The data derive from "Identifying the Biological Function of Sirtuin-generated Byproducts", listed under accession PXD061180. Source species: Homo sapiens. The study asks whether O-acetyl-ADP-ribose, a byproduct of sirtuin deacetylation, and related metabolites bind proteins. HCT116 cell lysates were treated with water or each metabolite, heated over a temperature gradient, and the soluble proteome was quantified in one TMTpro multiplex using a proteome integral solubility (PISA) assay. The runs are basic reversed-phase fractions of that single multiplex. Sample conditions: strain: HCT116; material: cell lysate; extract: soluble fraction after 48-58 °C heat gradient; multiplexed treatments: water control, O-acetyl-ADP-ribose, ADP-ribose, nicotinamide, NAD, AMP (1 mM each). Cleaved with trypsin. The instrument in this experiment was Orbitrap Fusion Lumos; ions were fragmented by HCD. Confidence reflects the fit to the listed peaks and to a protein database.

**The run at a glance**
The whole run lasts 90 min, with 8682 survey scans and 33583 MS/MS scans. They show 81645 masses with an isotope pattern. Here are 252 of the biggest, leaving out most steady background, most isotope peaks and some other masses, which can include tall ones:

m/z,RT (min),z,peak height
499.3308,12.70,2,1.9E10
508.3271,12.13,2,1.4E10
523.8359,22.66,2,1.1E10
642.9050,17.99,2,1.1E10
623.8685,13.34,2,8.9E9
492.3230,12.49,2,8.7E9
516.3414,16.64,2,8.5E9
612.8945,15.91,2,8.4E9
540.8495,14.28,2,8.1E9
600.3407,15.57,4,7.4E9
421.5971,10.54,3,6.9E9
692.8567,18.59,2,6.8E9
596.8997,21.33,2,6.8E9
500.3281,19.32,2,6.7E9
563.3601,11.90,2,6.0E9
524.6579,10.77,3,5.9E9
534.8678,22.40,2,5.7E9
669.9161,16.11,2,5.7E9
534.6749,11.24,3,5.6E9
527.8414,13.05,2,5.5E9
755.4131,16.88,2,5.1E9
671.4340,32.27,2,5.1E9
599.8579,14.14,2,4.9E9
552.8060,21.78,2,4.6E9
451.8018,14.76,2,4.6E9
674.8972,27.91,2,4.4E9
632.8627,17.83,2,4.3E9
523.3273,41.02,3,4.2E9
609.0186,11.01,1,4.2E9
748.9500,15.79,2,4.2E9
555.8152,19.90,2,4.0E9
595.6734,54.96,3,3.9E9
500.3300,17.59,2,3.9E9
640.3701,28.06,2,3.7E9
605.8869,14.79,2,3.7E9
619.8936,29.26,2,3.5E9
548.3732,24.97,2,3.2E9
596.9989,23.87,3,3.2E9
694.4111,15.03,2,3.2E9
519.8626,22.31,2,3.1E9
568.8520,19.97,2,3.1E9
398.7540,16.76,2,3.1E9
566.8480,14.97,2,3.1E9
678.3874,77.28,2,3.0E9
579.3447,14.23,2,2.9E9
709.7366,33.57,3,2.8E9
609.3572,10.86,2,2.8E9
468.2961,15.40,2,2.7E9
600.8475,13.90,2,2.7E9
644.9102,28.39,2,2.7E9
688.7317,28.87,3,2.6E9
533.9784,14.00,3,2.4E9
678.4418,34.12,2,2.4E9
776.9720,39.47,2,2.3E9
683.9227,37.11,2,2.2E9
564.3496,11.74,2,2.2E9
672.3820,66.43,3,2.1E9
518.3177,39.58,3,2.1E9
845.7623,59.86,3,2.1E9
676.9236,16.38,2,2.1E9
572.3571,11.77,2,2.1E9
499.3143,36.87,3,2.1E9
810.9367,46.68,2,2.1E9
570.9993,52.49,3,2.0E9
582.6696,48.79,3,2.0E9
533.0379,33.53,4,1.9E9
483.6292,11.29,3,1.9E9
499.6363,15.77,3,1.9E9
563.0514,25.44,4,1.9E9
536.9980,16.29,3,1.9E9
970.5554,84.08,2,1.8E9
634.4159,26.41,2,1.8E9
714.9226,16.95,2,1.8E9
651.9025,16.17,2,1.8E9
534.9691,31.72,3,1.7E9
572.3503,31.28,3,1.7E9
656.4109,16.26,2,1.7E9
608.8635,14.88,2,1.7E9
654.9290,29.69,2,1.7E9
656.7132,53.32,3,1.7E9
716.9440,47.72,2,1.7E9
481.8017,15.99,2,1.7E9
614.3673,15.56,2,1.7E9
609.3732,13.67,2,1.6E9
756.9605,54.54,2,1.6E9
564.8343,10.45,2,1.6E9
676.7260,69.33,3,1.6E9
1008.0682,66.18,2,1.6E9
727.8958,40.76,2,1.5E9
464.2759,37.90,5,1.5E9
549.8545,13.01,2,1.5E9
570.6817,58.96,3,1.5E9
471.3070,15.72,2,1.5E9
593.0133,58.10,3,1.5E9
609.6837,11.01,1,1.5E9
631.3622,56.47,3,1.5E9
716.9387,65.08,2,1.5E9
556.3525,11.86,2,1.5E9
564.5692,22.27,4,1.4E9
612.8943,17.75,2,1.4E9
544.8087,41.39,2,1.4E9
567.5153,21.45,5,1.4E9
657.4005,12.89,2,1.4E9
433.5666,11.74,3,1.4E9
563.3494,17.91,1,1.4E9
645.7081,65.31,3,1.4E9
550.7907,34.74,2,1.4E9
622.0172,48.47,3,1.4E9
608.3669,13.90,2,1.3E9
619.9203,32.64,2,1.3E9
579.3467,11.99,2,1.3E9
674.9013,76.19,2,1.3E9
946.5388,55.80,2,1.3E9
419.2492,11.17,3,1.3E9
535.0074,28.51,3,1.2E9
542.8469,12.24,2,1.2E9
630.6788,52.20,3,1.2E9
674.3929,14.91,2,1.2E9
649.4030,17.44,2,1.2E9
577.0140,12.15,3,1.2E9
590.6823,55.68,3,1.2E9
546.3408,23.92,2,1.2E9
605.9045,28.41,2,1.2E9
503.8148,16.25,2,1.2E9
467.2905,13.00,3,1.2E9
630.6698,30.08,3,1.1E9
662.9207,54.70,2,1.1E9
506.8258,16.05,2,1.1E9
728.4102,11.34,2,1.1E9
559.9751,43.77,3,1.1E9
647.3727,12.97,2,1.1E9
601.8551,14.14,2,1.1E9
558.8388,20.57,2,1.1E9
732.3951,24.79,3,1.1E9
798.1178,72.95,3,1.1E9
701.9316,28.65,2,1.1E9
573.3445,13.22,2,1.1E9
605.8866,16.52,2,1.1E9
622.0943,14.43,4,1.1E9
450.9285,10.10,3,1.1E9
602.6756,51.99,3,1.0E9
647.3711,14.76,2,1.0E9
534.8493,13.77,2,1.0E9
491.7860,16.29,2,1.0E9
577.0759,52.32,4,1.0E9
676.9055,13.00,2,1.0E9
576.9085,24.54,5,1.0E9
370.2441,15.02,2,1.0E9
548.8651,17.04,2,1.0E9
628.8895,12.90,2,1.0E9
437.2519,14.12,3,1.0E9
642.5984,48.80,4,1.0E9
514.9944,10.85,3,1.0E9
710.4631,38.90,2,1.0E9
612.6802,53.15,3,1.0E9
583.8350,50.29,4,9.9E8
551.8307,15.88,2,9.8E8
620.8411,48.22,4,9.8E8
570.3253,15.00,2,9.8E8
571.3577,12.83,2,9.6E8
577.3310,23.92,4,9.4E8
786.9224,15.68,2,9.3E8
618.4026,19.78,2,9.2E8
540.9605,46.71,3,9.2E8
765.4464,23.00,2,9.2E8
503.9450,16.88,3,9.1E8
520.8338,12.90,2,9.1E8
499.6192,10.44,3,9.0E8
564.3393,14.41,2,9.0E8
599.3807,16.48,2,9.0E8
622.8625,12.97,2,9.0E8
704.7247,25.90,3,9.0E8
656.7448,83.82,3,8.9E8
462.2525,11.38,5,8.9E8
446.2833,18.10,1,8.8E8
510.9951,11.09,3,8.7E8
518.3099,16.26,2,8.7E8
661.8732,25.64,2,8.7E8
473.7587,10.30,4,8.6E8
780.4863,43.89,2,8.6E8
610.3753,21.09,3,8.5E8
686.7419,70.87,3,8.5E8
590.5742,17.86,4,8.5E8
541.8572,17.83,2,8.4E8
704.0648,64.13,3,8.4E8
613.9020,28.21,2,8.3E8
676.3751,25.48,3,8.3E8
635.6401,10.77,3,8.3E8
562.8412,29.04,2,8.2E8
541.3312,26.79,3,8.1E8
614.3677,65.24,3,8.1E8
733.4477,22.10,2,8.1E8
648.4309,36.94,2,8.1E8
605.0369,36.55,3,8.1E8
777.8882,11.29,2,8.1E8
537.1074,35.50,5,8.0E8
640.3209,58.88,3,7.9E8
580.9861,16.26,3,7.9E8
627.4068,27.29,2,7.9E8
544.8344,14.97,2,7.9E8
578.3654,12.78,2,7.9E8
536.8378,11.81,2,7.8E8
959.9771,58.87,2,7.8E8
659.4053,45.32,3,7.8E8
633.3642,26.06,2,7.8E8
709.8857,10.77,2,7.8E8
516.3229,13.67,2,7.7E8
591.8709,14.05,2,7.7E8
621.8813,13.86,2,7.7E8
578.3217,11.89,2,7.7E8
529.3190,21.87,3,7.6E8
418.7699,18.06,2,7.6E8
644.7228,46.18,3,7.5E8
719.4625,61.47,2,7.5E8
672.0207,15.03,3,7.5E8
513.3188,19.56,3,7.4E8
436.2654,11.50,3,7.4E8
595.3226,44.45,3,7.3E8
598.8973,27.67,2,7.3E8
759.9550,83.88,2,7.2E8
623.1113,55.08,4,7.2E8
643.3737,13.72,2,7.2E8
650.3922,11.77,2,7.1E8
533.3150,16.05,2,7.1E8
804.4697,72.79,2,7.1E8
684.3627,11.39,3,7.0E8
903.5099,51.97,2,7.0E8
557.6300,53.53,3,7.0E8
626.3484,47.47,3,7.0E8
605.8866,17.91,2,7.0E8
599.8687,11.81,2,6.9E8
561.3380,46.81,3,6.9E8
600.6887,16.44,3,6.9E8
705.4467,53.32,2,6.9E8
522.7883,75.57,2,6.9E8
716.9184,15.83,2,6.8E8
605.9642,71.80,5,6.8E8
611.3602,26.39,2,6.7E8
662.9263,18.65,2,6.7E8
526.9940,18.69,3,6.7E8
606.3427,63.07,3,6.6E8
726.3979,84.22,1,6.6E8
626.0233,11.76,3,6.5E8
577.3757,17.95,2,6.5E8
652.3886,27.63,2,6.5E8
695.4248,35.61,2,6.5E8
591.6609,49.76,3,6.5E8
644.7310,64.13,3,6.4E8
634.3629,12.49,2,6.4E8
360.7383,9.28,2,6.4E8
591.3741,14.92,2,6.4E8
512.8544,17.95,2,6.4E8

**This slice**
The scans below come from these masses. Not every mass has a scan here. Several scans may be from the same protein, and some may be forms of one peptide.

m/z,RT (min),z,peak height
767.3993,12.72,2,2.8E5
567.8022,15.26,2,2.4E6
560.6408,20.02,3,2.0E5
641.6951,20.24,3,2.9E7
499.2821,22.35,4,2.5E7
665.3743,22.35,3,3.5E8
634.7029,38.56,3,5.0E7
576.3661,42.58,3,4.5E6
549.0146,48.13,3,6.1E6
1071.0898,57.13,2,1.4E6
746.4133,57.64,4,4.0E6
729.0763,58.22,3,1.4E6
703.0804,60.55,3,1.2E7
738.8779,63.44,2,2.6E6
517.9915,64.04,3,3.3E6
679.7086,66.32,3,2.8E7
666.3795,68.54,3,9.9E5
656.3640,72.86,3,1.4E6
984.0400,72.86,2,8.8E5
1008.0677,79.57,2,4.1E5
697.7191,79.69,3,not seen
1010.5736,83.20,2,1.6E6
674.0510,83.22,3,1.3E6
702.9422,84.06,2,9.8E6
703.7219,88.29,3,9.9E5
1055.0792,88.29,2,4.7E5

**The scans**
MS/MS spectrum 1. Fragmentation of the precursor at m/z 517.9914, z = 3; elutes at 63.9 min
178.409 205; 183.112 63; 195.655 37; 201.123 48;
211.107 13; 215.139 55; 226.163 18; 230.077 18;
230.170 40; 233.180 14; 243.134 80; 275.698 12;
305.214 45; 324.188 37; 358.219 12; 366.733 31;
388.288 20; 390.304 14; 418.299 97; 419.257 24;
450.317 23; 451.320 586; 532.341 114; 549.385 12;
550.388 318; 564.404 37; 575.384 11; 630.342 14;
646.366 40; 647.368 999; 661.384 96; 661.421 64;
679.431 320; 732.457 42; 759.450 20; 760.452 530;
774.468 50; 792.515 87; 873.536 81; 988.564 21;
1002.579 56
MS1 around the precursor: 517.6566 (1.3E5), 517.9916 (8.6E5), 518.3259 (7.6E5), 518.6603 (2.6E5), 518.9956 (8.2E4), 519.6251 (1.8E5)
Peptide: [TMTpro]-INDIIEVK[TMTpro]
Reliability: 99%
From: Unconventional myosin-Id (MYO1D, O94832)
Annotation:
451.32,y1 +K[TMTpro]
226.16,y1++
550.39,y2 +V
275.70,y2++
679.43,y3 +E
792.52,y4 +I
418.30,b1 +[TMTpro]-I
532.34,b2 +N
647.37,b3 +D
760.45,b4 +I
873.54,b5 +I
1002.58,b6 +E
661.42,y3-H2O
630.34,b3-NH3
390.30,a1
732.46,a4
215.14,internal IE-CO
230.08,internal ND
243.13,internal IE
305.21,tag ion

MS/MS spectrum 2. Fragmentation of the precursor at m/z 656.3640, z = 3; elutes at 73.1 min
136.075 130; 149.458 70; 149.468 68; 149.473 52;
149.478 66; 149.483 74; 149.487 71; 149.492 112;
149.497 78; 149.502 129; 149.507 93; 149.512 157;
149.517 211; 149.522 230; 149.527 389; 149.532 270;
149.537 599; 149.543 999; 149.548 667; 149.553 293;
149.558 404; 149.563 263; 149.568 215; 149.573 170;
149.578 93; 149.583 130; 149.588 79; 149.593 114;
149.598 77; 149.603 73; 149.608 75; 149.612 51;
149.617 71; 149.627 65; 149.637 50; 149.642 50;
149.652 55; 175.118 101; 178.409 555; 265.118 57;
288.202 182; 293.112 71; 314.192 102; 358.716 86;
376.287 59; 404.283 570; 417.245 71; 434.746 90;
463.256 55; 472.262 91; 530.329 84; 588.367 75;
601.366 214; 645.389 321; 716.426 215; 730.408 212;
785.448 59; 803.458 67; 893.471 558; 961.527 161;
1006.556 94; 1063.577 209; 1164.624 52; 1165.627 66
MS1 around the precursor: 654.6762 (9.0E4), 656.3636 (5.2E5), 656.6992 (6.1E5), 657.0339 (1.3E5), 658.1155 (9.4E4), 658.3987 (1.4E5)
Peptide: [TMTpro]-VPSGASTGIYEALELR
Reliability: 99%
From: Alpha-enolase (ENO1, P06733) (or a close relative)
Annotation:
175.12,y1 +R
288.20,y2 +L
417.25,y3 +E
530.33,y4 +L
601.37,y5 +A
730.41,y6 +E
893.47,y7 +Y
1006.56,y8 +I
1063.58,y9 +G
1164.62,y10 +T
404.28,b1 +[TMTpro]-V
588.37,b3 +PS
645.39,b4 +G
716.43,b5 +A
803.46,b6 +S
961.53,b8 +TG
785.45,b6-H2O
376.29,a1
136.08,Imm-Y
1165.63,y10 isotope

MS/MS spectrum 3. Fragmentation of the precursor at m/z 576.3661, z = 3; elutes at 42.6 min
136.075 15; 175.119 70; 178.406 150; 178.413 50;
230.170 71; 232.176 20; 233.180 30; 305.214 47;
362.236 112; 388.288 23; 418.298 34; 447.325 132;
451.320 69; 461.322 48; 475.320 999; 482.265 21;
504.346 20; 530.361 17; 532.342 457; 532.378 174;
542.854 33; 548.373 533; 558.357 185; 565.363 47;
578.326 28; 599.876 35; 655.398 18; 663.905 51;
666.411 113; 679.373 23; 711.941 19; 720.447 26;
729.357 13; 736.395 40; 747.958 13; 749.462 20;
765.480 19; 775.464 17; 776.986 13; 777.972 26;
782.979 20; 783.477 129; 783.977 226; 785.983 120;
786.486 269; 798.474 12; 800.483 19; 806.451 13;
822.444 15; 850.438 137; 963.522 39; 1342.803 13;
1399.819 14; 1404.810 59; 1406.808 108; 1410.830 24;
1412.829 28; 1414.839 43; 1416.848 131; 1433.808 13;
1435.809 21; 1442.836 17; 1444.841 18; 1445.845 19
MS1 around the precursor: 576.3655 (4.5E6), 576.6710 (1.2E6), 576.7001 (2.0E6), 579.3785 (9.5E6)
Peptide: [TMTpro]-LAK[TMTpro]YNQLLR
Reliability: 90%
From: Alpha-enolase (ENO1, P06733)
Annotation:
175.12,y1 +R
806.45,y6
655.40,y8++ +AK[TMTpro]
418.30,b1 +[TMTpro]-L
461.32,b3++ +AK[TMTpro]
542.85,b4++ +Y
599.88,b5++ +N
663.91,b6++ +Q
720.45,b7++ +L
776.99,b8++ +L
136.08,Imm-Y
305.21,tag ion

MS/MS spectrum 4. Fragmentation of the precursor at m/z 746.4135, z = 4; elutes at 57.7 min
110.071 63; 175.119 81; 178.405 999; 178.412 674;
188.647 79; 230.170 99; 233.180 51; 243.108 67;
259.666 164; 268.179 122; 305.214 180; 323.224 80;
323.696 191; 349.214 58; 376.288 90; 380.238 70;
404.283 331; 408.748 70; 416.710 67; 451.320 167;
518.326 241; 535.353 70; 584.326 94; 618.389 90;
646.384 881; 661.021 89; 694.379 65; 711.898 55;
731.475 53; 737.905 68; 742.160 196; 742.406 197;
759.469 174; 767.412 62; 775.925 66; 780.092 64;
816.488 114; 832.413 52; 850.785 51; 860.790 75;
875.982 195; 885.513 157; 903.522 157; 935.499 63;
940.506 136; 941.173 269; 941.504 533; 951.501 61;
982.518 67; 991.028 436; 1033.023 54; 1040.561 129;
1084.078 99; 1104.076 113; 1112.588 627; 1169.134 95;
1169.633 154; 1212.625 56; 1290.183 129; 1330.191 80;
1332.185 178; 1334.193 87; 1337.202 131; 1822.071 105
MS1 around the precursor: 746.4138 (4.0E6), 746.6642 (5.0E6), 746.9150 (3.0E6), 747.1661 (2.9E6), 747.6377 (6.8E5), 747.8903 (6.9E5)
Peptide: [TMTpro]-VNQIGSVTESLQAC[Carbamidomethyl]K[TMTpro]LAQANGW
Reliability: 70%
Other candidates: something unlisted - 30%
From: Alpha-enolase (ENO1, P06733), if the peptide is right
Annotation:
711.90,y10++
775.93,y11++ +Q
875.98,y13++ +SL
940.51,y14++ +E
991.03,y15++ +T
1040.56,y16++ +V
1084.08,y17++ +S
1112.59,y18++ +G
1169.13,y19++ +I
1290.18,y21++ +NQ
404.28,b1 +[TMTpro]-V
518.33,b2 +N
646.38,b3 +Q
759.47,b4 +I
816.49,b5 +G
903.52,b6 +S
767.41,y11-NH3++
982.52,y15-NH3++
1104.08,y18-NH3++
885.51,b6-H2O
376.29,a1
618.39,a3
742.16,parent-NH3++++
742.41,parent-NH3++++ isotope
1169.63,y19++ isotope

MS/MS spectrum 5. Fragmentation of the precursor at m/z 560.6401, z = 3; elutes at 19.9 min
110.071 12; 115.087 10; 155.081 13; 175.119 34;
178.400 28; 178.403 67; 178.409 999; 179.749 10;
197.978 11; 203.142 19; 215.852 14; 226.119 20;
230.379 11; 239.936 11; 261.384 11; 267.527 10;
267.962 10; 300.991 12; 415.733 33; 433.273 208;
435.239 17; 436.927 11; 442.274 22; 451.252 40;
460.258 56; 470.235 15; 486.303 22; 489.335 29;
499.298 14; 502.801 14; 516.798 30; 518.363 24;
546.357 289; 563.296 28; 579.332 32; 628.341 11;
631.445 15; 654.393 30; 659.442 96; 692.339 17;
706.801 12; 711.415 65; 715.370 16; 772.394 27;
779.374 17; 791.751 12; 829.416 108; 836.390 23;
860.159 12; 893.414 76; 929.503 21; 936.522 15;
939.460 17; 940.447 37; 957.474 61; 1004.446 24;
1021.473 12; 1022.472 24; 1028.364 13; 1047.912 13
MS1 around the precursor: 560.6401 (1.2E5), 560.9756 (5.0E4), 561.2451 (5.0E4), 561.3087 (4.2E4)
Peptide: [TMTpro]-QLLQGGSEQM[Oxidation]LR
Reliability: 99%
From: Unconventional myosin-Id (MYO1D, O94832)
Annotation:
175.12,y1 +R
435.24,y3 +M[Oxidation]L
563.30,y4 +Q
692.34,y5 +E
779.37,y6 +S
836.39,y7 +G
893.41,y8 +G
1021.47,y9 +Q
433.27,b1 +[TMTpro]-Q
546.36,b2 +L
659.44,b3 +L
499.30,y4-CH4SO
628.34,y5-CH4SO
715.37,y6-CH4SO
772.39,y7-CH4SO
829.42,y8-CH4SO
957.47,y9-CH4SO
1004.45,y9-NH3
518.36,a2
631.45,a3

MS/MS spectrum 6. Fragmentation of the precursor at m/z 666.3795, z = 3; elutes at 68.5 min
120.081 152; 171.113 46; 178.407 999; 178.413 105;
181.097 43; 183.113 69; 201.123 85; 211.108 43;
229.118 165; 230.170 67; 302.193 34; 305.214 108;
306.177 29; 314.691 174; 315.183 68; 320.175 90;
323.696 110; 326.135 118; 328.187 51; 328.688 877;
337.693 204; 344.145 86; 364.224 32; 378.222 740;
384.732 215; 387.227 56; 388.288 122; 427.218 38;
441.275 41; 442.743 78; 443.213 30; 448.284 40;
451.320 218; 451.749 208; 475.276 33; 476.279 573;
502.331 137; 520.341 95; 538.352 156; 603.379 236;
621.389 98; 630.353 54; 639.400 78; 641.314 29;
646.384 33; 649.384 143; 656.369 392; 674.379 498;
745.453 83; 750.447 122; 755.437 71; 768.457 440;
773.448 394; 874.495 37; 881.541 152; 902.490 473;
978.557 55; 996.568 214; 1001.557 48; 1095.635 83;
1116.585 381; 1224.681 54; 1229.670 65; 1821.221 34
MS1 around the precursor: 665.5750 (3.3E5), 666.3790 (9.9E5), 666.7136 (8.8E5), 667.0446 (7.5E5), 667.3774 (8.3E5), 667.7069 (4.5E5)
Peptide: [TMTpro]-GNPTVEVDLFT[Dehydrated]SK[TMTpro]
Reliability: 80%
Other candidates: [TMTpro]-GNPTVEVDLFTS[Dehydrated]K[TMTpro] - 5%; something unlisted - 15%
The peaks do not settle the modification site.
From: Alpha-enolase (ENO1, P06733)
Annotation, assuming the first:
451.32,y1 +K[TMTpro]
538.35,y2 +S
621.39,y3 +T[Dehydrated]
768.46,y4 +F
384.73,y4++
881.54,y5 +L
441.28,y5++
996.57,y6 +D
1095.64,y7 +V
1224.68,y8 +E
476.28,b2 +[TMTpro]-GN
674.38,b4 +PT
773.45,b5 +V
902.49,b6 +E
1001.56,b7 +V
1116.59,b8 +D
1229.67,b9 +L
520.34,y2-H2O
603.38,y3-H2O
302.19,y3-H2O++
750.45,y4-H2O
978.56,y6-H2O
656.37,b4-H2O
755.44,b5-H2O
448.28,a2
646.38,a4
745.45,a5
874.50,a6
183.11,internal TV-H2O
201.12,internal TV
211.11,internal VE-H2O
229.12,internal VE
326.14,internal EVD-H2O
328.19,internal VEV
344.15,internal EVD
427.22,internal PTVE
443.21,internal VEVD
641.31,internal PTVEVD
120.08,Imm-F
305.21,tag ion

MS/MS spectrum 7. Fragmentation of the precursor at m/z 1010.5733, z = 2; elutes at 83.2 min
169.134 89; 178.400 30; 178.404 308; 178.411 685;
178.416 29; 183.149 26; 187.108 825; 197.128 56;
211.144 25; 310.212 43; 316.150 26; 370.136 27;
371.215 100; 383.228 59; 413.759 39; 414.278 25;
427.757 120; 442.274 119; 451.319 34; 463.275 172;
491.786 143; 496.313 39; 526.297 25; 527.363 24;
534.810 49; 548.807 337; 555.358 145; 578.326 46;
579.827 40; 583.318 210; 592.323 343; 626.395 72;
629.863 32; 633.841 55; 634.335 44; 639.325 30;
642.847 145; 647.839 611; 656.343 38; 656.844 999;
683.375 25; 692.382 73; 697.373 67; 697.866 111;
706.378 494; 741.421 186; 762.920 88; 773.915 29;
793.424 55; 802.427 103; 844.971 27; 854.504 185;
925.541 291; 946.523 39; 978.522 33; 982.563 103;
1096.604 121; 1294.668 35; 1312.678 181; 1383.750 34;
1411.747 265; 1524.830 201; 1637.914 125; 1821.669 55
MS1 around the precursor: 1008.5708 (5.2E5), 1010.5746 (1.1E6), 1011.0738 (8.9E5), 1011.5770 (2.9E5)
Peptide: [TMTpro]-HIADLAGNSEVILPVPA
Reliability: 99%
From: Alpha-enolase (ENO1, P06733)
Annotation:
187.11,y2 +PA
383.23,y4 +PV
496.31,y5 +L
442.27,b1 +[TMTpro]-H
555.36,b2 +I
626.40,b3 +A
741.42,b4 +D
854.50,b5 +L
925.54,b6 +A
982.56,b7 +G
1096.60,b8 +N
548.81,b8++
592.32,b9++ +S
1312.68,b10 +E
656.84,b10++
1411.75,b11 +V
706.38,b11++
1524.83,b12 +I
762.92,b12++
1637.91,b13 +L
583.32,b9-H2O++
1294.67,b10-H2O
647.84,b10-H2O++
697.37,b11-H2O++
697.87,b11-NH3++
414.28,a1
527.36,a2
1383.75,a11
169.13,internal PV-CO
183.15,internal LP-CO
197.13,internal PV
211.14,internal LP
310.21,internal LPV
316.15,internal SEV

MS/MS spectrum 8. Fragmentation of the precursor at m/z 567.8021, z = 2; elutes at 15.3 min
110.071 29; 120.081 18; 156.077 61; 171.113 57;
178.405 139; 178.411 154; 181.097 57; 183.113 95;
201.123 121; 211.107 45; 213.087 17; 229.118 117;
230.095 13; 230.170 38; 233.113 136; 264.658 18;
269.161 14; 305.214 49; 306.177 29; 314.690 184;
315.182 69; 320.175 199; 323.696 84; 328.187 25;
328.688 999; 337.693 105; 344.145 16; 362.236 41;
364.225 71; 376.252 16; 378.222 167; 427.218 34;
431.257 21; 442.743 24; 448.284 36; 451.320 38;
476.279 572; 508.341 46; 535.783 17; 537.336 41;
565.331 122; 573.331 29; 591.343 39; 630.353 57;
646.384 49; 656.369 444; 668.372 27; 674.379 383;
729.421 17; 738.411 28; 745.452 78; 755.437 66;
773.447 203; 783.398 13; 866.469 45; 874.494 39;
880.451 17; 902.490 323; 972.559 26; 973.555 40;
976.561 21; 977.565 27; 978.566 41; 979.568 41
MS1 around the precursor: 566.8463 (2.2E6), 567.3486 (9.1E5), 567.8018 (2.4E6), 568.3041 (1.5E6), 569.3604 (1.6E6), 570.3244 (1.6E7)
Peptide: [TMTpro]-GNPTVEVD
Reliability: 99%
From: Alpha-enolase (ENO1, P06733) (or a close relative)
Annotation:
233.11,y2 +VD
362.24,b1 +[TMTpro]-G
476.28,b2 +N
573.33,b3 +P
674.38,b4 +T
773.45,b5 +V
902.49,b6 +E
344.15,y3-H2O
656.37,b4-H2O
755.44,b5-H2O
448.28,a2
646.38,a4
745.45,a5
874.49,a6
328.19,internal VEV
427.22,internal PTVE
305.21,tag ion

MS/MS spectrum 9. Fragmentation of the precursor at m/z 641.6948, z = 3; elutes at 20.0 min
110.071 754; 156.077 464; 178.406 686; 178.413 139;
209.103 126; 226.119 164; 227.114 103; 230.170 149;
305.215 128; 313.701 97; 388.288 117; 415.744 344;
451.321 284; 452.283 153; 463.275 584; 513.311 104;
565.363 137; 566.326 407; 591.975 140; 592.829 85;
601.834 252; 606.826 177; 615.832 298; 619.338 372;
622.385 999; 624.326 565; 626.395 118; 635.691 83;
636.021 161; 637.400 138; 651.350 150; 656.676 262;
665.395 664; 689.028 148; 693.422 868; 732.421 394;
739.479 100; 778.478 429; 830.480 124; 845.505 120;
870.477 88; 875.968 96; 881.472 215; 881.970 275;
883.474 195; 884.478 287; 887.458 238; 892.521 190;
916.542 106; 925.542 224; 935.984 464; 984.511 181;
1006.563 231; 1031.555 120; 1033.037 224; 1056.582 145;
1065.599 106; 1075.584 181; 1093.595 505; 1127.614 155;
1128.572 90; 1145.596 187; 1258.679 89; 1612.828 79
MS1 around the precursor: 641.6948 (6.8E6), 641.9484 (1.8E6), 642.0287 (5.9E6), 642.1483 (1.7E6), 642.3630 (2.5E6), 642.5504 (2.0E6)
Peptide: [TMTpro]-FNVINGGSHAGNK[TMTpro]
Reliability: 99%
From: Alpha-enolase (ENO1, P06733) (or a close relative)
Annotation:
451.32,y1 +K[TMTpro]
565.36,y2 +N
622.39,y3 +G
693.42,y4 +A
830.48,y5 +H
415.74,y5++
1031.56,y8 +GGS
1145.60,y9 +N
1258.68,y10 +I
452.28,b1 +[TMTpro]-F
566.33,b2 +N
665.40,b3 +V
778.48,b4 +I
892.52,b5 +N
1006.56,b7 +GG
1093.60,b8 +S
615.83,b9++ +H
651.35,b10++ +A
1128.57,y9-NH3
1075.58,b8-H2O
606.83,b9-H2O++
637.40,a3
1065.60,a8
635.69,parent-H2O+++
636.02,parent-NH3+++
209.10,internal HA
110.07,Imm-H
305.22,tag ion

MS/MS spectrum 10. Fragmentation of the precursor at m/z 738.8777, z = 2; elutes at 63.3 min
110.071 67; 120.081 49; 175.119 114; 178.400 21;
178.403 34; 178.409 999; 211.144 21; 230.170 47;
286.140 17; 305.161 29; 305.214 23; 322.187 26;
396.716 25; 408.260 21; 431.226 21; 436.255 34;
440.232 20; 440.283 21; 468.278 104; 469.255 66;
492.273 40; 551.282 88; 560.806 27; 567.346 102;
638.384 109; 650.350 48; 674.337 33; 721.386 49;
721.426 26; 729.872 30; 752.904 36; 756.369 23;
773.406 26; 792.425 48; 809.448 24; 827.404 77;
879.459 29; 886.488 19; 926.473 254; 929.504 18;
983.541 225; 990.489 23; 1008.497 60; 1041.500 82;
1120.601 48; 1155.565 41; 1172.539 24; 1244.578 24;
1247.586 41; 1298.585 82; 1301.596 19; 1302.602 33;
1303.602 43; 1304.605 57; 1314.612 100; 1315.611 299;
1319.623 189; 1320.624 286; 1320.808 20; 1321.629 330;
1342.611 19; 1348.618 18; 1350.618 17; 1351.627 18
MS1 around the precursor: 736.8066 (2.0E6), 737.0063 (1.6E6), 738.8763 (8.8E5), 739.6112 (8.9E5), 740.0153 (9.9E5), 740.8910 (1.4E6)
Peptide: [TMTpro]-MDVAASEFFR
Reliability: 99%
From: Alpha-enolase (ENO1, P06733)
Annotation:
175.12,y1 +R
322.19,y2 +F
469.26,y3 +F
756.37,y6 +ASE
827.40,y7 +A
926.47,y8 +V
1041.50,y9 +D
436.26,b1 +[TMTpro]-M
551.28,b2 +D
650.35,b3 +V
721.39,b4 +A
792.43,b5 +A
879.46,b6 +S
1008.50,b7 +E
1155.57,b8 +F
305.16,y2-NH3
990.49,b7-H2O
408.26,a1
729.87,parent-H2O++
286.14,internal DVA
120.08,Imm-F
305.21,tag ion

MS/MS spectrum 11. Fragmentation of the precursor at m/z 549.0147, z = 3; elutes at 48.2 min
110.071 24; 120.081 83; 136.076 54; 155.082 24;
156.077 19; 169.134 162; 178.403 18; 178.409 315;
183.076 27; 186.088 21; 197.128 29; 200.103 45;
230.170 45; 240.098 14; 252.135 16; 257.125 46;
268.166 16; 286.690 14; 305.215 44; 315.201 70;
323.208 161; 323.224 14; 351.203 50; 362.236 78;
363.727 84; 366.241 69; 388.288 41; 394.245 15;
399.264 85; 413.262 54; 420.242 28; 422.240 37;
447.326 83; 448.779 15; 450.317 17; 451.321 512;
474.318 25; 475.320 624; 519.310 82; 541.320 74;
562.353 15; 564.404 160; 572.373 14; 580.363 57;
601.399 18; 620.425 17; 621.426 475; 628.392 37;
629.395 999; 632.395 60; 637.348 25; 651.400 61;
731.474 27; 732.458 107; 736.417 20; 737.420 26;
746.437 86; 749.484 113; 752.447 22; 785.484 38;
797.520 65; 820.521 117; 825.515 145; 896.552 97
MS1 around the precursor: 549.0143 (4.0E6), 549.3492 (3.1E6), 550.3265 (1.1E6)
Peptide: [TMTpro]-GLPGPVAQGLK[TMTpro]
Reliability: 99%
From: Importin-9 (IPO9, Q96P70)
Annotation:
451.32,y1 +K[TMTpro]
564.40,y2 +L
621.43,y3 +G
749.48,y4 +Q
820.52,y5 +A
362.24,b1 +[TMTpro]-G
475.32,b2 +L
572.37,b3 +P
629.40,b4 +G
825.52,b6 +PV
896.55,b7 +A
731.47,y4-H2O
732.46,y4-NH3
447.33,a2
601.40,a4
797.52,a6
155.08,internal PG
169.13,internal PV-CO
186.09,internal QG
197.13,internal PV
200.10,internal AQ
252.14,internal PGP
257.13,internal AQG
268.17,internal LPG
351.20,internal PGPV
422.24,internal PGPVA
305.22,tag ion

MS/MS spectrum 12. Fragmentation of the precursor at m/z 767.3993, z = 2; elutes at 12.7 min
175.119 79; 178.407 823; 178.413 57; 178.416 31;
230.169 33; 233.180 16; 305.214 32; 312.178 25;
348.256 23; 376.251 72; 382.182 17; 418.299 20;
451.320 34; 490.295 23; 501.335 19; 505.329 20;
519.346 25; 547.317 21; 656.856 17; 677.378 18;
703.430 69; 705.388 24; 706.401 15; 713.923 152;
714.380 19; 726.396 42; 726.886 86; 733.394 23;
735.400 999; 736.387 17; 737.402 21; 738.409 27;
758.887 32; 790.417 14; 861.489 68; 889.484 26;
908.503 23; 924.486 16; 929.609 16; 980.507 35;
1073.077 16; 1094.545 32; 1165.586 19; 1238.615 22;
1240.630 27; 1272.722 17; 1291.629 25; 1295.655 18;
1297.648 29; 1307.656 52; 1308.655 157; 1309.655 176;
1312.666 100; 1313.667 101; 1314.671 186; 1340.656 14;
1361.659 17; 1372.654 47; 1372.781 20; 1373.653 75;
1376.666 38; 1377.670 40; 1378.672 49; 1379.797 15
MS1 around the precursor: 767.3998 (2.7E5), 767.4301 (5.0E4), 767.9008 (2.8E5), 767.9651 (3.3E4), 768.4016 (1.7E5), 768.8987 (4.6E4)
Peptide: [TMTpro]-ANGWGVM[Oxidation]VSHR
Reliability: 90%
From: Alpha-enolase (ENO1, P06733)
Annotation:
175.12,y1 +R
312.18,y2 +H
376.25,b1 +[TMTpro]-A
490.30,b2 +N
547.32,b3 +G
733.39,b4 +W
790.42,b5 +G
889.48,b6 +V
382.18,y3-NH3
737.40,y7-CH4SO
980.51,y9-CH4SO
1094.55,y10-CH4SO
348.26,a1
861.49,a6
735.40,parent-CH4SO++
758.89,parent-NH3++
305.21,tag ion

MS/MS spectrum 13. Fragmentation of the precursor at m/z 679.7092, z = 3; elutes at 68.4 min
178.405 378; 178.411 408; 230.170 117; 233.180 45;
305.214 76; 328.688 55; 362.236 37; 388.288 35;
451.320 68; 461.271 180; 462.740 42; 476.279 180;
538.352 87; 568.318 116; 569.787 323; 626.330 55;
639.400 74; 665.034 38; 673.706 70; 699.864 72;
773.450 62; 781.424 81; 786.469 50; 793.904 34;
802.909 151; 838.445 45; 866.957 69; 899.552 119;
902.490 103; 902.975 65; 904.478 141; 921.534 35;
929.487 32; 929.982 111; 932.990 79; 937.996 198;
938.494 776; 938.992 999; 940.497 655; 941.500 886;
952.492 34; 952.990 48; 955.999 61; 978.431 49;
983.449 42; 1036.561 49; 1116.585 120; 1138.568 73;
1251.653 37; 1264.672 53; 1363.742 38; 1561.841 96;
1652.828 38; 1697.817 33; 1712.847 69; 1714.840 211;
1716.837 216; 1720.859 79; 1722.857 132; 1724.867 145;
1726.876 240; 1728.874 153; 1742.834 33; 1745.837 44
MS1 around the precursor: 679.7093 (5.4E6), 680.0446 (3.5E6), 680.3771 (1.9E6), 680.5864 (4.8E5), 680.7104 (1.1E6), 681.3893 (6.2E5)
Compared with scan 8, the neutral mass is about 902.52 Da heavier. Recurring here: that scan's b1, b2, b5 and b6.
Peptide: [TMTpro]-GNPTVEVDLFTSK[TMTpro] and a sodium ion in place of a proton (+21.982 Da), position not fixed by the fragments
Reliability: 90%
From: Alpha-enolase (ENO1, P06733)
Annotation:
451.32,y1 +K[TMTpro]
538.35,y2 +S
639.40,y3 +T
786.47,y4 +F
899.55,y5 +L
1036.56,y6 +D[Cation:Na]
568.32,y7++ +V
1264.67,y8 +E
1363.74,y9 +V
1561.84,y11 +PT
781.42,y11++
838.45,y12++ +N
362.24,b1 +[TMTpro]-G
476.28,b2 +N
773.45,b5 +PTV
902.49,b6 +E
1138.57,b8 +VD[Cation:Na]
1251.65,b9 +L
673.71,parent-H2O+++
305.21,tag ion

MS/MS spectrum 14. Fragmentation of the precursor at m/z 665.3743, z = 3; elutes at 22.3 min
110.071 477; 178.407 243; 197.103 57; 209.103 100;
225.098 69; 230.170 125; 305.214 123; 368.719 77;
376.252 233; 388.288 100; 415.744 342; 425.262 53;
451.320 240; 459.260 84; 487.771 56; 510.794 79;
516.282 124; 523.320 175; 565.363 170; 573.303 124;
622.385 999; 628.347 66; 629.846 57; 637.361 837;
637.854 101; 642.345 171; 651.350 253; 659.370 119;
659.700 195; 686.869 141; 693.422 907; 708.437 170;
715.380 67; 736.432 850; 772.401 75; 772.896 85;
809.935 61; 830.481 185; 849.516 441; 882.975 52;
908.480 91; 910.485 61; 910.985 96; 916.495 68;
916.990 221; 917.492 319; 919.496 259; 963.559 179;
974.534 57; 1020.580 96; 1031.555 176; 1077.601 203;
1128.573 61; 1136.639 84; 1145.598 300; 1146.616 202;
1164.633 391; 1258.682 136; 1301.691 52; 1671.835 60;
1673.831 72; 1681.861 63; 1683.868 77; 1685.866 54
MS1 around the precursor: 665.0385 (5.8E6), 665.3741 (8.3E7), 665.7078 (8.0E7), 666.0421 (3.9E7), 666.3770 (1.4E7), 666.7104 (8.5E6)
Relative to scan 9, this peptide measures about 71.04 Da heavier. Shared peaks include scan 9's y2, y3, y4, y5, y5++, y8, y9 and y10. Shifted by that mass: that scan's b1 to 523.32 (b2 here), b2 to 637.36 (b3 here), b3 to 736.43 (b4 here), b4 to 849.52 (b5 here), b5 to 963.56 (b6 here).
Peptide: [TMTpro]-AFNVINGGSHAGNK[TMTpro]
Reliability: 99%
From: Alpha-enolase (ENO1, P06733) (or a close relative)
Annotation:
451.32,y1 +K[TMTpro]
565.36,y2 +N
622.39,y3 +G
693.42,y4 +A
830.48,y5 +H
415.74,y5++
459.26,y6++ +S
974.53,y7 +G
487.77,y7++
1031.56,y8 +G
516.28,y8++
1145.60,y9 +N
573.30,y9++
1258.68,y10 +I
629.85,y10++
809.94,y13++ +FNV
376.25,b1 +[TMTpro]-A
523.32,b2 +F
637.36,b3 +N
736.43,b4 +V
849.52,b5 +I
963.56,b6 +N
1020.58,b7 +G
1077.60,b8 +G
1164.63,b9 +S
1301.69,b10 +H
651.35,b10++
686.87,b11++ +A
715.38,b12++ +G
772.40,b13++ +N
1128.57,y9-NH3
1146.62,b9-H2O
642.35,b10-H2O++
708.44,a4
1136.64,a9
659.37,parent-H2O+++
659.70,parent-NH3+++
197.10,internal SH-CO
209.10,internal HA
225.10,internal SH
110.07,Imm-H
305.21,tag ion
772.90,b13++ isotope

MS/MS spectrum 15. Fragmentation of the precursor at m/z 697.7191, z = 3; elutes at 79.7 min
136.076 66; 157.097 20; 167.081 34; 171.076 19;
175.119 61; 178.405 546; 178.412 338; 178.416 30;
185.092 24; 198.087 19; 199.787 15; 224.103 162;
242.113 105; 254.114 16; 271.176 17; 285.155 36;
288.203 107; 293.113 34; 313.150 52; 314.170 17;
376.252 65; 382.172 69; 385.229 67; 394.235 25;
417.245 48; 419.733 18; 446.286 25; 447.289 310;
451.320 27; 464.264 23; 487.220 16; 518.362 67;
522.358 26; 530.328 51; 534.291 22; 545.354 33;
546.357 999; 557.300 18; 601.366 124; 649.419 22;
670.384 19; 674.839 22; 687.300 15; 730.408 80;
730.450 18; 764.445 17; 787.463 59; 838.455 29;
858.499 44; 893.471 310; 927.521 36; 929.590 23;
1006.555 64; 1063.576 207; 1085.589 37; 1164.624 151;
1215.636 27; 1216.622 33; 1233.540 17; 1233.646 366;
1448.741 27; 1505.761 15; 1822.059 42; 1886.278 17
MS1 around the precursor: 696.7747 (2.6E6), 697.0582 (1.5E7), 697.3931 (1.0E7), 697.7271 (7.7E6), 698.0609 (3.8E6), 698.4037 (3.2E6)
Against scan 2, the neutral mass is about 124.07 Da heavier. The peaks in common include that scan's y3, y4, y5, y6, y7, y8, y9 and y10. Shifted by that mass: scan 2's b6 to 927.52 (b8 here), b8 to 1085.59 (b10 here).
Peptide: [TMTpro]-AAVPSGAS[Dehydrated]TGIYEALELR
Reliability: 90%
From: Alpha-enolase (ENO1, P06733) (or a close relative)
Annotation:
175.12,y1 +R
288.20,y2 +L
417.25,y3 +E
530.33,y4 +L
601.37,y5 +A
730.41,y6 +E
893.47,y7 +Y
1006.56,y8 +I
1063.58,y9 +G
1164.62,y10 +T
1233.65,y11 +S[Dehydrated]
1448.74,y14 +SGA
376.25,b1 +[TMTpro]-A
447.29,b2 +A
546.36,b3 +V
787.46,b6 +PSG
858.50,b7 +A
927.52,b8 +S[Dehydrated]
1085.59,b10 +TG
271.18,y2-NH3
1215.64,y11-H2O
1216.62,y11-NH3
518.36,a3
157.10,internal PS-CO
167.08,internal PS-H2O
171.08,internal S[Dehydrated]T
185.09,internal PS
198.09,internal GAS[Dehydrated]
224.10,internal PSG-H2O
242.11,internal PSG
293.11,internal YE
313.15,internal PSGA
314.17,internal EAL
382.17,internal PSGAS[Dehydrated]
136.08,Imm-Y

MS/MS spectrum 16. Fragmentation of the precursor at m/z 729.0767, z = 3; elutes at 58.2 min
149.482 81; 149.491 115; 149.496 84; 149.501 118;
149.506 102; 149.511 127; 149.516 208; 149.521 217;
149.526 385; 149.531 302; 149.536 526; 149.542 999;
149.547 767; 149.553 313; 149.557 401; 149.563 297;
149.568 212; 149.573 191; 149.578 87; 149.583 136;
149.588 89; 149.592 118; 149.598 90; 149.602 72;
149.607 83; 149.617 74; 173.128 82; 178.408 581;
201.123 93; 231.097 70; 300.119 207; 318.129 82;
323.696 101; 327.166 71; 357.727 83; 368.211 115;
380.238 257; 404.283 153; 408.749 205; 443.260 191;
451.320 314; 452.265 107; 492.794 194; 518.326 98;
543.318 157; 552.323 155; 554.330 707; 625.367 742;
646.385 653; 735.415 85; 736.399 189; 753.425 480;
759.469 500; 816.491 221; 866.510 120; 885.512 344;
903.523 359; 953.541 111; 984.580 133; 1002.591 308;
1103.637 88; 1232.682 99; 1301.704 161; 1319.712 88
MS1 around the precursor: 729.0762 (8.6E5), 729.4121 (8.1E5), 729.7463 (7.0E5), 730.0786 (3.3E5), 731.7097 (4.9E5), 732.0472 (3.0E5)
Peptide: [TMTpro]-VNQIGSVTESIQACK[TMTpro]
Reliability: 50%
Other candidates: [TMTpro]-VNQIGSVTESLQACK[TMTpro] - 50%
The I/L forms fit the peaks equally well.
From: Alpha-enolase (ENO1, P06733) (or a close relative)
Annotation, assuming the first:
451.32,y1 +K[TMTpro]
554.33,y2 +C
625.37,y3 +A
753.43,y4 +Q
866.51,y5 +I
953.54,y6 +S
404.28,b1 +[TMTpro]-V
518.33,b2 +N
646.39,b3 +Q
759.47,b4 +I
816.49,b5 +G
903.52,b6 +S
1002.59,b7 +V
1103.64,b8 +T
1232.68,b9 +E
1319.71,b10 +S
735.42,y4-H2O
736.40,y4-NH3
885.51,b6-H2O
984.58,b7-H2O
1301.70,b10-H2O
300.12,internal TES-H2O
318.13,internal TES

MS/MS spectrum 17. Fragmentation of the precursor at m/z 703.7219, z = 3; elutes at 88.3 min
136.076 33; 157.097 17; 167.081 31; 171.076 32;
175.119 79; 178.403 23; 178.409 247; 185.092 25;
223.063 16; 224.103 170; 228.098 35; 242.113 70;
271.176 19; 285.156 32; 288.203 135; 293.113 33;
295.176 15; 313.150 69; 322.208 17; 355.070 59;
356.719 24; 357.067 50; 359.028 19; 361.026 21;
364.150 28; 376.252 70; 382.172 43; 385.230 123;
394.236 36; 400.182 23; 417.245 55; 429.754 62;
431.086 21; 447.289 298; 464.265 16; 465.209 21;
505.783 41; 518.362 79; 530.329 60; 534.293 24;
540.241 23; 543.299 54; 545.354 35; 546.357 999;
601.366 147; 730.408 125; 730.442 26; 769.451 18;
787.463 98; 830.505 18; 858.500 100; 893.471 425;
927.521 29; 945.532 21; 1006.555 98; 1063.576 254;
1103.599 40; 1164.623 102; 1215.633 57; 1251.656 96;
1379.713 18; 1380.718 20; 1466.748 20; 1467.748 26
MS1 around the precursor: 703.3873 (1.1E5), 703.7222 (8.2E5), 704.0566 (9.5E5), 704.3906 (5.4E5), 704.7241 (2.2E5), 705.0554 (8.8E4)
Against scan 15, the neutral mass is about 18.01 Da heavier. Shared peaks include scan 15's y3, y4, y5, y6, y7, y8, y9 and y10. Shifted by that mass: scan 15's b8 to 945.53, b10 to 1103.60, y11 to 1251.66, y14 to 1466.75.
Peptide: [TMTpro]-AAVPSGASTGIYEALELR
Reliability: 99%
From: Alpha-enolase (ENO1, P06733) (or a close relative)
Annotation:
175.12,y1 +R
288.20,y2 +L
417.25,y3 +E
530.33,y4 +L
601.37,y5 +A
730.41,y6 +E
893.47,y7 +Y
1006.56,y8 +I
1063.58,y9 +G
1164.62,y10 +T
1251.66,y11 +S
1379.71,y13 +GA
1466.75,y14 +S
376.25,b1 +[TMTpro]-A
447.29,b2 +A
546.36,b3 +V
730.44,b5 +PS
787.46,b6 +G
858.50,b7 +A
945.53,b8 +S
1103.60,b10 +TG
271.18,y2-NH3
769.45,b6-H2O
927.52,b8-H2O
518.36,a3
830.51,a7
157.10,internal PS-CO
167.08,internal PS-H2O
185.09,internal PS
224.10,internal PSG-H2O
242.11,internal PSG
293.11,internal YE
313.15,internal PSGA
364.15,internal YEA
400.18,internal PSGAS
136.08,Imm-Y
1380.72,y13 isotope
1467.75,y14 isotope

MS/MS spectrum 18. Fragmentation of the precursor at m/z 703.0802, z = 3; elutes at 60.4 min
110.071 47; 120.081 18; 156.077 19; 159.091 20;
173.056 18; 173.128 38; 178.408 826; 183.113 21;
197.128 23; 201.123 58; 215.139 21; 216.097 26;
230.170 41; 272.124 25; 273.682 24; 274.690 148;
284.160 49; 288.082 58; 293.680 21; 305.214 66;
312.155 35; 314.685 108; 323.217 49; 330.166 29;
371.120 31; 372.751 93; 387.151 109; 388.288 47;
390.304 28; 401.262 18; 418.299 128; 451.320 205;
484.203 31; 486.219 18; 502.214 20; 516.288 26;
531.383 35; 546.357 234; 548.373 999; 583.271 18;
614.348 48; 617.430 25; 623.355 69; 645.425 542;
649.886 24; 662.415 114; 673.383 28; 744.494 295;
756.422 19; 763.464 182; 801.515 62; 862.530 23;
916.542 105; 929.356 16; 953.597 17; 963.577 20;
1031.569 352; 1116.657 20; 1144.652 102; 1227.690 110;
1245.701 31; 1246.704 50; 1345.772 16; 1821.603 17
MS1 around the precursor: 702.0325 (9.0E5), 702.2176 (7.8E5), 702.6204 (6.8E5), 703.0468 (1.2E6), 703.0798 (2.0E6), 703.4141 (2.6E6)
Peptide: [TMTpro]-IQVVGDDLTVTNPK[TMTpro]
Reliability: 99%
From: Alpha-enolase (ENO1, P06733)
Annotation:
451.32,y1 +K[TMTpro]
548.37,y2 +P
274.69,y2++
662.42,y3 +N
763.46,y4 +T
862.53,y5 +V
963.58,y6 +T
418.30,b1 +[TMTpro]-I
546.36,b2 +Q
645.43,b3 +V
744.49,b4 +V
801.52,b5 +G
916.54,b6 +D
1031.57,b7 +D
1144.65,b8 +L
1245.70,b9 +T
1227.69,b9-H2O
390.30,a1
617.43,a3
1116.66,a8
173.06,internal GD
173.13,internal TV-CO
183.11,internal TV-H2O
197.13,internal LT-H2O
201.12,internal TV
215.14,internal LT
216.10,internal TN
272.12,internal VGD
288.08,internal GDD
312.16,internal DLT-H2O
330.17,internal DLT
387.15,internal VGDD
305.21,tag ion

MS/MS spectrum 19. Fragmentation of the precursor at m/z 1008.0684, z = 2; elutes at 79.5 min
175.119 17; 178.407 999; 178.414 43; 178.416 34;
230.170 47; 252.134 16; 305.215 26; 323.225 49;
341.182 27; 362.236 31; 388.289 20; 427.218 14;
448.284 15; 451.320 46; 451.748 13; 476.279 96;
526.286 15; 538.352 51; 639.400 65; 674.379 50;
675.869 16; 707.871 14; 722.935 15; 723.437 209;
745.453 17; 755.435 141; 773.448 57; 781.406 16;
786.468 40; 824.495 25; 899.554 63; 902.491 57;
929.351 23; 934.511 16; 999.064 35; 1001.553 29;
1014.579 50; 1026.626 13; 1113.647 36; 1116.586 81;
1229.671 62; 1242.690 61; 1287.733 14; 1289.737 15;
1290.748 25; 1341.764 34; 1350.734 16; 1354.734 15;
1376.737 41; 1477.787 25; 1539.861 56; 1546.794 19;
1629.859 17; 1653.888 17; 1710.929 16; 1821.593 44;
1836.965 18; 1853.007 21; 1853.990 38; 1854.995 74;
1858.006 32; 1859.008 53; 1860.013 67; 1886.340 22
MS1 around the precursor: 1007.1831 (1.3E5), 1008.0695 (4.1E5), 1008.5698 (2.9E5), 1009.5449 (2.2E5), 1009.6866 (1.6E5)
Relative to scan 13, the neutral mass is about 21.98 Da lighter. Recurring here: that scan's b2, b5, b6, y1, y2, y3, y4 and y5. Moved by the same mass: that scan's b8 to 1116.59, b9 to 1229.67, y6 to 1014.58, y8 to 1242.69, y9 to 1341.76.
Peptide: [TMTpro]-GNPTVEVDLFTSK[TMTpro]
Reliability: 99%
From: Alpha-enolase (ENO1, P06733)
Annotation:
451.32,y1 +K[TMTpro]
538.35,y2 +S
639.40,y3 +T
786.47,y4 +F
899.55,y5 +L
1014.58,y6 +D
1113.65,y7 +V
1242.69,y8 +E
1341.76,y9 +V
1539.86,y11 +PT
1653.89,y12 +N
362.24,b1 +[TMTpro]-G
476.28,b2 +N
674.38,b4 +PT
773.45,b5 +V
902.49,b6 +E
1001.55,b7 +V
1116.59,b8 +D
1229.67,b9 +L
1376.74,b10 +F
1477.79,b11 +T
755.44,b5-H2O
448.28,a2
745.45,a5
999.06,parent-H2O++
427.22,internal PTVE
526.29,internal PTVEV
305.22,tag ion

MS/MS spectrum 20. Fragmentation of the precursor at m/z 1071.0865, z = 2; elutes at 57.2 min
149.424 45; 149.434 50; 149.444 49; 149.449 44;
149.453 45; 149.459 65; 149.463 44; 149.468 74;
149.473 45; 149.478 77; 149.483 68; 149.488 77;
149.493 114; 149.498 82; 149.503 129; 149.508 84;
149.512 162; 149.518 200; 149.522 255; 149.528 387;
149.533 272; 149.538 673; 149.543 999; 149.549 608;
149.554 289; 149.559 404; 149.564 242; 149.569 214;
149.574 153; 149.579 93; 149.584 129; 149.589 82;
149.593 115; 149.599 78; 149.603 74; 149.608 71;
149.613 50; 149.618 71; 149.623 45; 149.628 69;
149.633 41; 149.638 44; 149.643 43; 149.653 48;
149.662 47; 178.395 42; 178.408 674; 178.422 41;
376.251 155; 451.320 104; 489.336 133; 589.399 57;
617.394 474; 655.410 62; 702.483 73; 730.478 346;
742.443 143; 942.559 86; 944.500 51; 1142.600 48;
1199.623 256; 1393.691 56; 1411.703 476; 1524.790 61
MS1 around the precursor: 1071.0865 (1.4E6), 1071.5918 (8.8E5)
Peptide: [TMTpro]-ALQIPDGPTSDSGFK[TMTpro]
Reliability: 99%
From: Importin-9 (IPO9, Q96P70)
Annotation:
451.32,y1 +K[TMTpro]
655.41,y3 +GF
742.44,y4 +S
944.50,y6 +SD
1142.60,y8 +PT
1199.62,y9 +G
1411.70,y11 +PD
1524.79,y12 +I
376.25,b1 +[TMTpro]-A
489.34,b2 +L
617.39,b3 +Q
730.48,b4 +I
942.56,b6 +PD
1393.69,y11-H2O
589.40,a3
702.48,a4

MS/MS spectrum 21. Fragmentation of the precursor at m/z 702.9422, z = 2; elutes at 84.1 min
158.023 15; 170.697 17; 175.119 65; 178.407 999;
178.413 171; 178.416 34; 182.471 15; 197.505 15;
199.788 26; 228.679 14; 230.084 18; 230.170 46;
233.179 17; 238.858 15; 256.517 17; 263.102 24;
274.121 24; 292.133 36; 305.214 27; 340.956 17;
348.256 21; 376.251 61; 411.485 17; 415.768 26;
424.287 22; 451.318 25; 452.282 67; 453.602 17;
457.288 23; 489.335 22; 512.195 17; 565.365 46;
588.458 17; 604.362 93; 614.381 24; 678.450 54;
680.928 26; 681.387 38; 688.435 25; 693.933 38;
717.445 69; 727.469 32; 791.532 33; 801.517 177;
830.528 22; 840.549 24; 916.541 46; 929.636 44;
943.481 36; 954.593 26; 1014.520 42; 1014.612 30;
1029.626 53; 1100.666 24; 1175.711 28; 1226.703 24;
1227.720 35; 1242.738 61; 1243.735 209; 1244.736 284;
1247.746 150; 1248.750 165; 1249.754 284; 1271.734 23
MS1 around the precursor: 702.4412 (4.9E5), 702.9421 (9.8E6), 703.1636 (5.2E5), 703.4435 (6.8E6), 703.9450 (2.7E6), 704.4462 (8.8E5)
Peptide: [TMTpro]-AIDILTTVVR
Reliability: 99%
From: Importin-9 (IPO9, Q96P70)
Annotation:
175.12,y1 +R
688.44,y6
801.52,y7 +I
916.54,y8 +D
1029.63,y9 +I
376.25,b1 +[TMTpro]-A
489.34,b2 +I
604.36,b3 +D
717.45,b4 +I
830.53,b5 +L
1014.61,b7-H2O
348.26,a1
693.93,parent-H2O++
305.21,tag ion

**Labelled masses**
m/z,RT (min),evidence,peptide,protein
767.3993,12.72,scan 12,[TMTpro]-ANGWGVM[Oxidation]VSHR,ENO1
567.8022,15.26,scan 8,[TMTpro]-GNPTVEVD,ENO1 (or a close relative)
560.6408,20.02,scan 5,[TMTpro]-QLLQGGSEQM[Oxidation]LR,MYO1D
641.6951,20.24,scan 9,[TMTpro]-FNVINGGSHAGNK[TMTpro],ENO1 (or a close relative)
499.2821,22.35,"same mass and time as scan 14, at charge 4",[TMTpro]-AFNVINGGSHAGNK[TMTpro],ENO1 (or a close relative)
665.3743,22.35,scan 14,[TMTpro]-AFNVINGGSHAGNK[TMTpro],ENO1 (or a close relative)
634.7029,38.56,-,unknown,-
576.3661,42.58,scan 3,[TMTpro]-LAK[TMTpro]YNQLLR,ENO1
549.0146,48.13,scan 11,[TMTpro]-GLPGPVAQGLK[TMTpro],IPO9
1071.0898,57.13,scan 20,[TMTpro]-ALQIPDGPTSDSGFK[TMTpro],IPO9
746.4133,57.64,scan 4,[TMTpro]-VNQIGSVTESLQAC[Carbamidomethyl]K[TMTpro]LAQANGW (uncertain),"ENO1, if the peptide is right"
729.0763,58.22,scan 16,[TMTpro]-VNQIGSVTESIQACK[TMTpro] (I or L uncertain),ENO1 (or a close relative)
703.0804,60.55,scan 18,[TMTpro]-IQVVGDDLTVTNPK[TMTpro],ENO1
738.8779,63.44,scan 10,[TMTpro]-MDVAASEFFR,ENO1
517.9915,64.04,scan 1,[TMTpro]-INDIIEVK[TMTpro],MYO1D
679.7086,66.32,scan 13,[TMTpro]-GNPTVEVDLFTSK[TMTpro] + a sodium ion in place of a proton (+21.982 Da) (site open),ENO1
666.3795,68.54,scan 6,[TMTpro]-GNPTVEVDLFT[Dehydrated]SK[TMTpro] (site uncertain),ENO1
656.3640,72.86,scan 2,[TMTpro]-VPSGASTGIYEALELR,ENO1 (or a close relative)
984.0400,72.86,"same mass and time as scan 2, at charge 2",[TMTpro]-VPSGASTGIYEALELR,ENO1 (or a close relative)
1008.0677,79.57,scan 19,[TMTpro]-GNPTVEVDLFTSK[TMTpro],ENO1
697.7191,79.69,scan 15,[TMTpro]-AAVPSGAS[Dehydrated]TGIYEALELR,ENO1 (or a close relative)
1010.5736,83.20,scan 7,[TMTpro]-HIADLAGNSEVILPVPA,ENO1
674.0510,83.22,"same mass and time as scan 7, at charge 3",[TMTpro]-HIADLAGNSEVILPVPA,ENO1
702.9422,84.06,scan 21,[TMTpro]-AIDILTTVVR,IPO9
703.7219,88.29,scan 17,[TMTpro]-AAVPSGASTGIYEALELR,ENO1 (or a close relative)
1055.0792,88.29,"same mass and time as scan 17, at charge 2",[TMTpro]-AAVPSGASTGIYEALELR,ENO1 (or a close relative)

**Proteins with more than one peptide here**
- Scans 1 and 5: 2 peptides of Unconventional myosin-Id (MYO1D, O94832). These scans cover residues 206-217 and 359-366 of its 1006 residues.
- Scans 2, 3, 6, 7, 8, 9, 10, 12, 13, 14, 15, 16, 17, 18 and 19: 12 peptides of Alpha-enolase (ENO1, P06733). These scans cover residues 16-28, 33-50, 133-162, 244-253, 313-326, 344-358, 362-372 and 404-412 of its 434 residues. 6 of the peptides could also come from a close relative. Scan 4 may belong here too.
- Scans 11, 20 and 21: 3 peptides of Importin-9 (IPO9, Q96P70). These scans cover residues 12-22, 251-265 and 670-679 of its 1041 residues.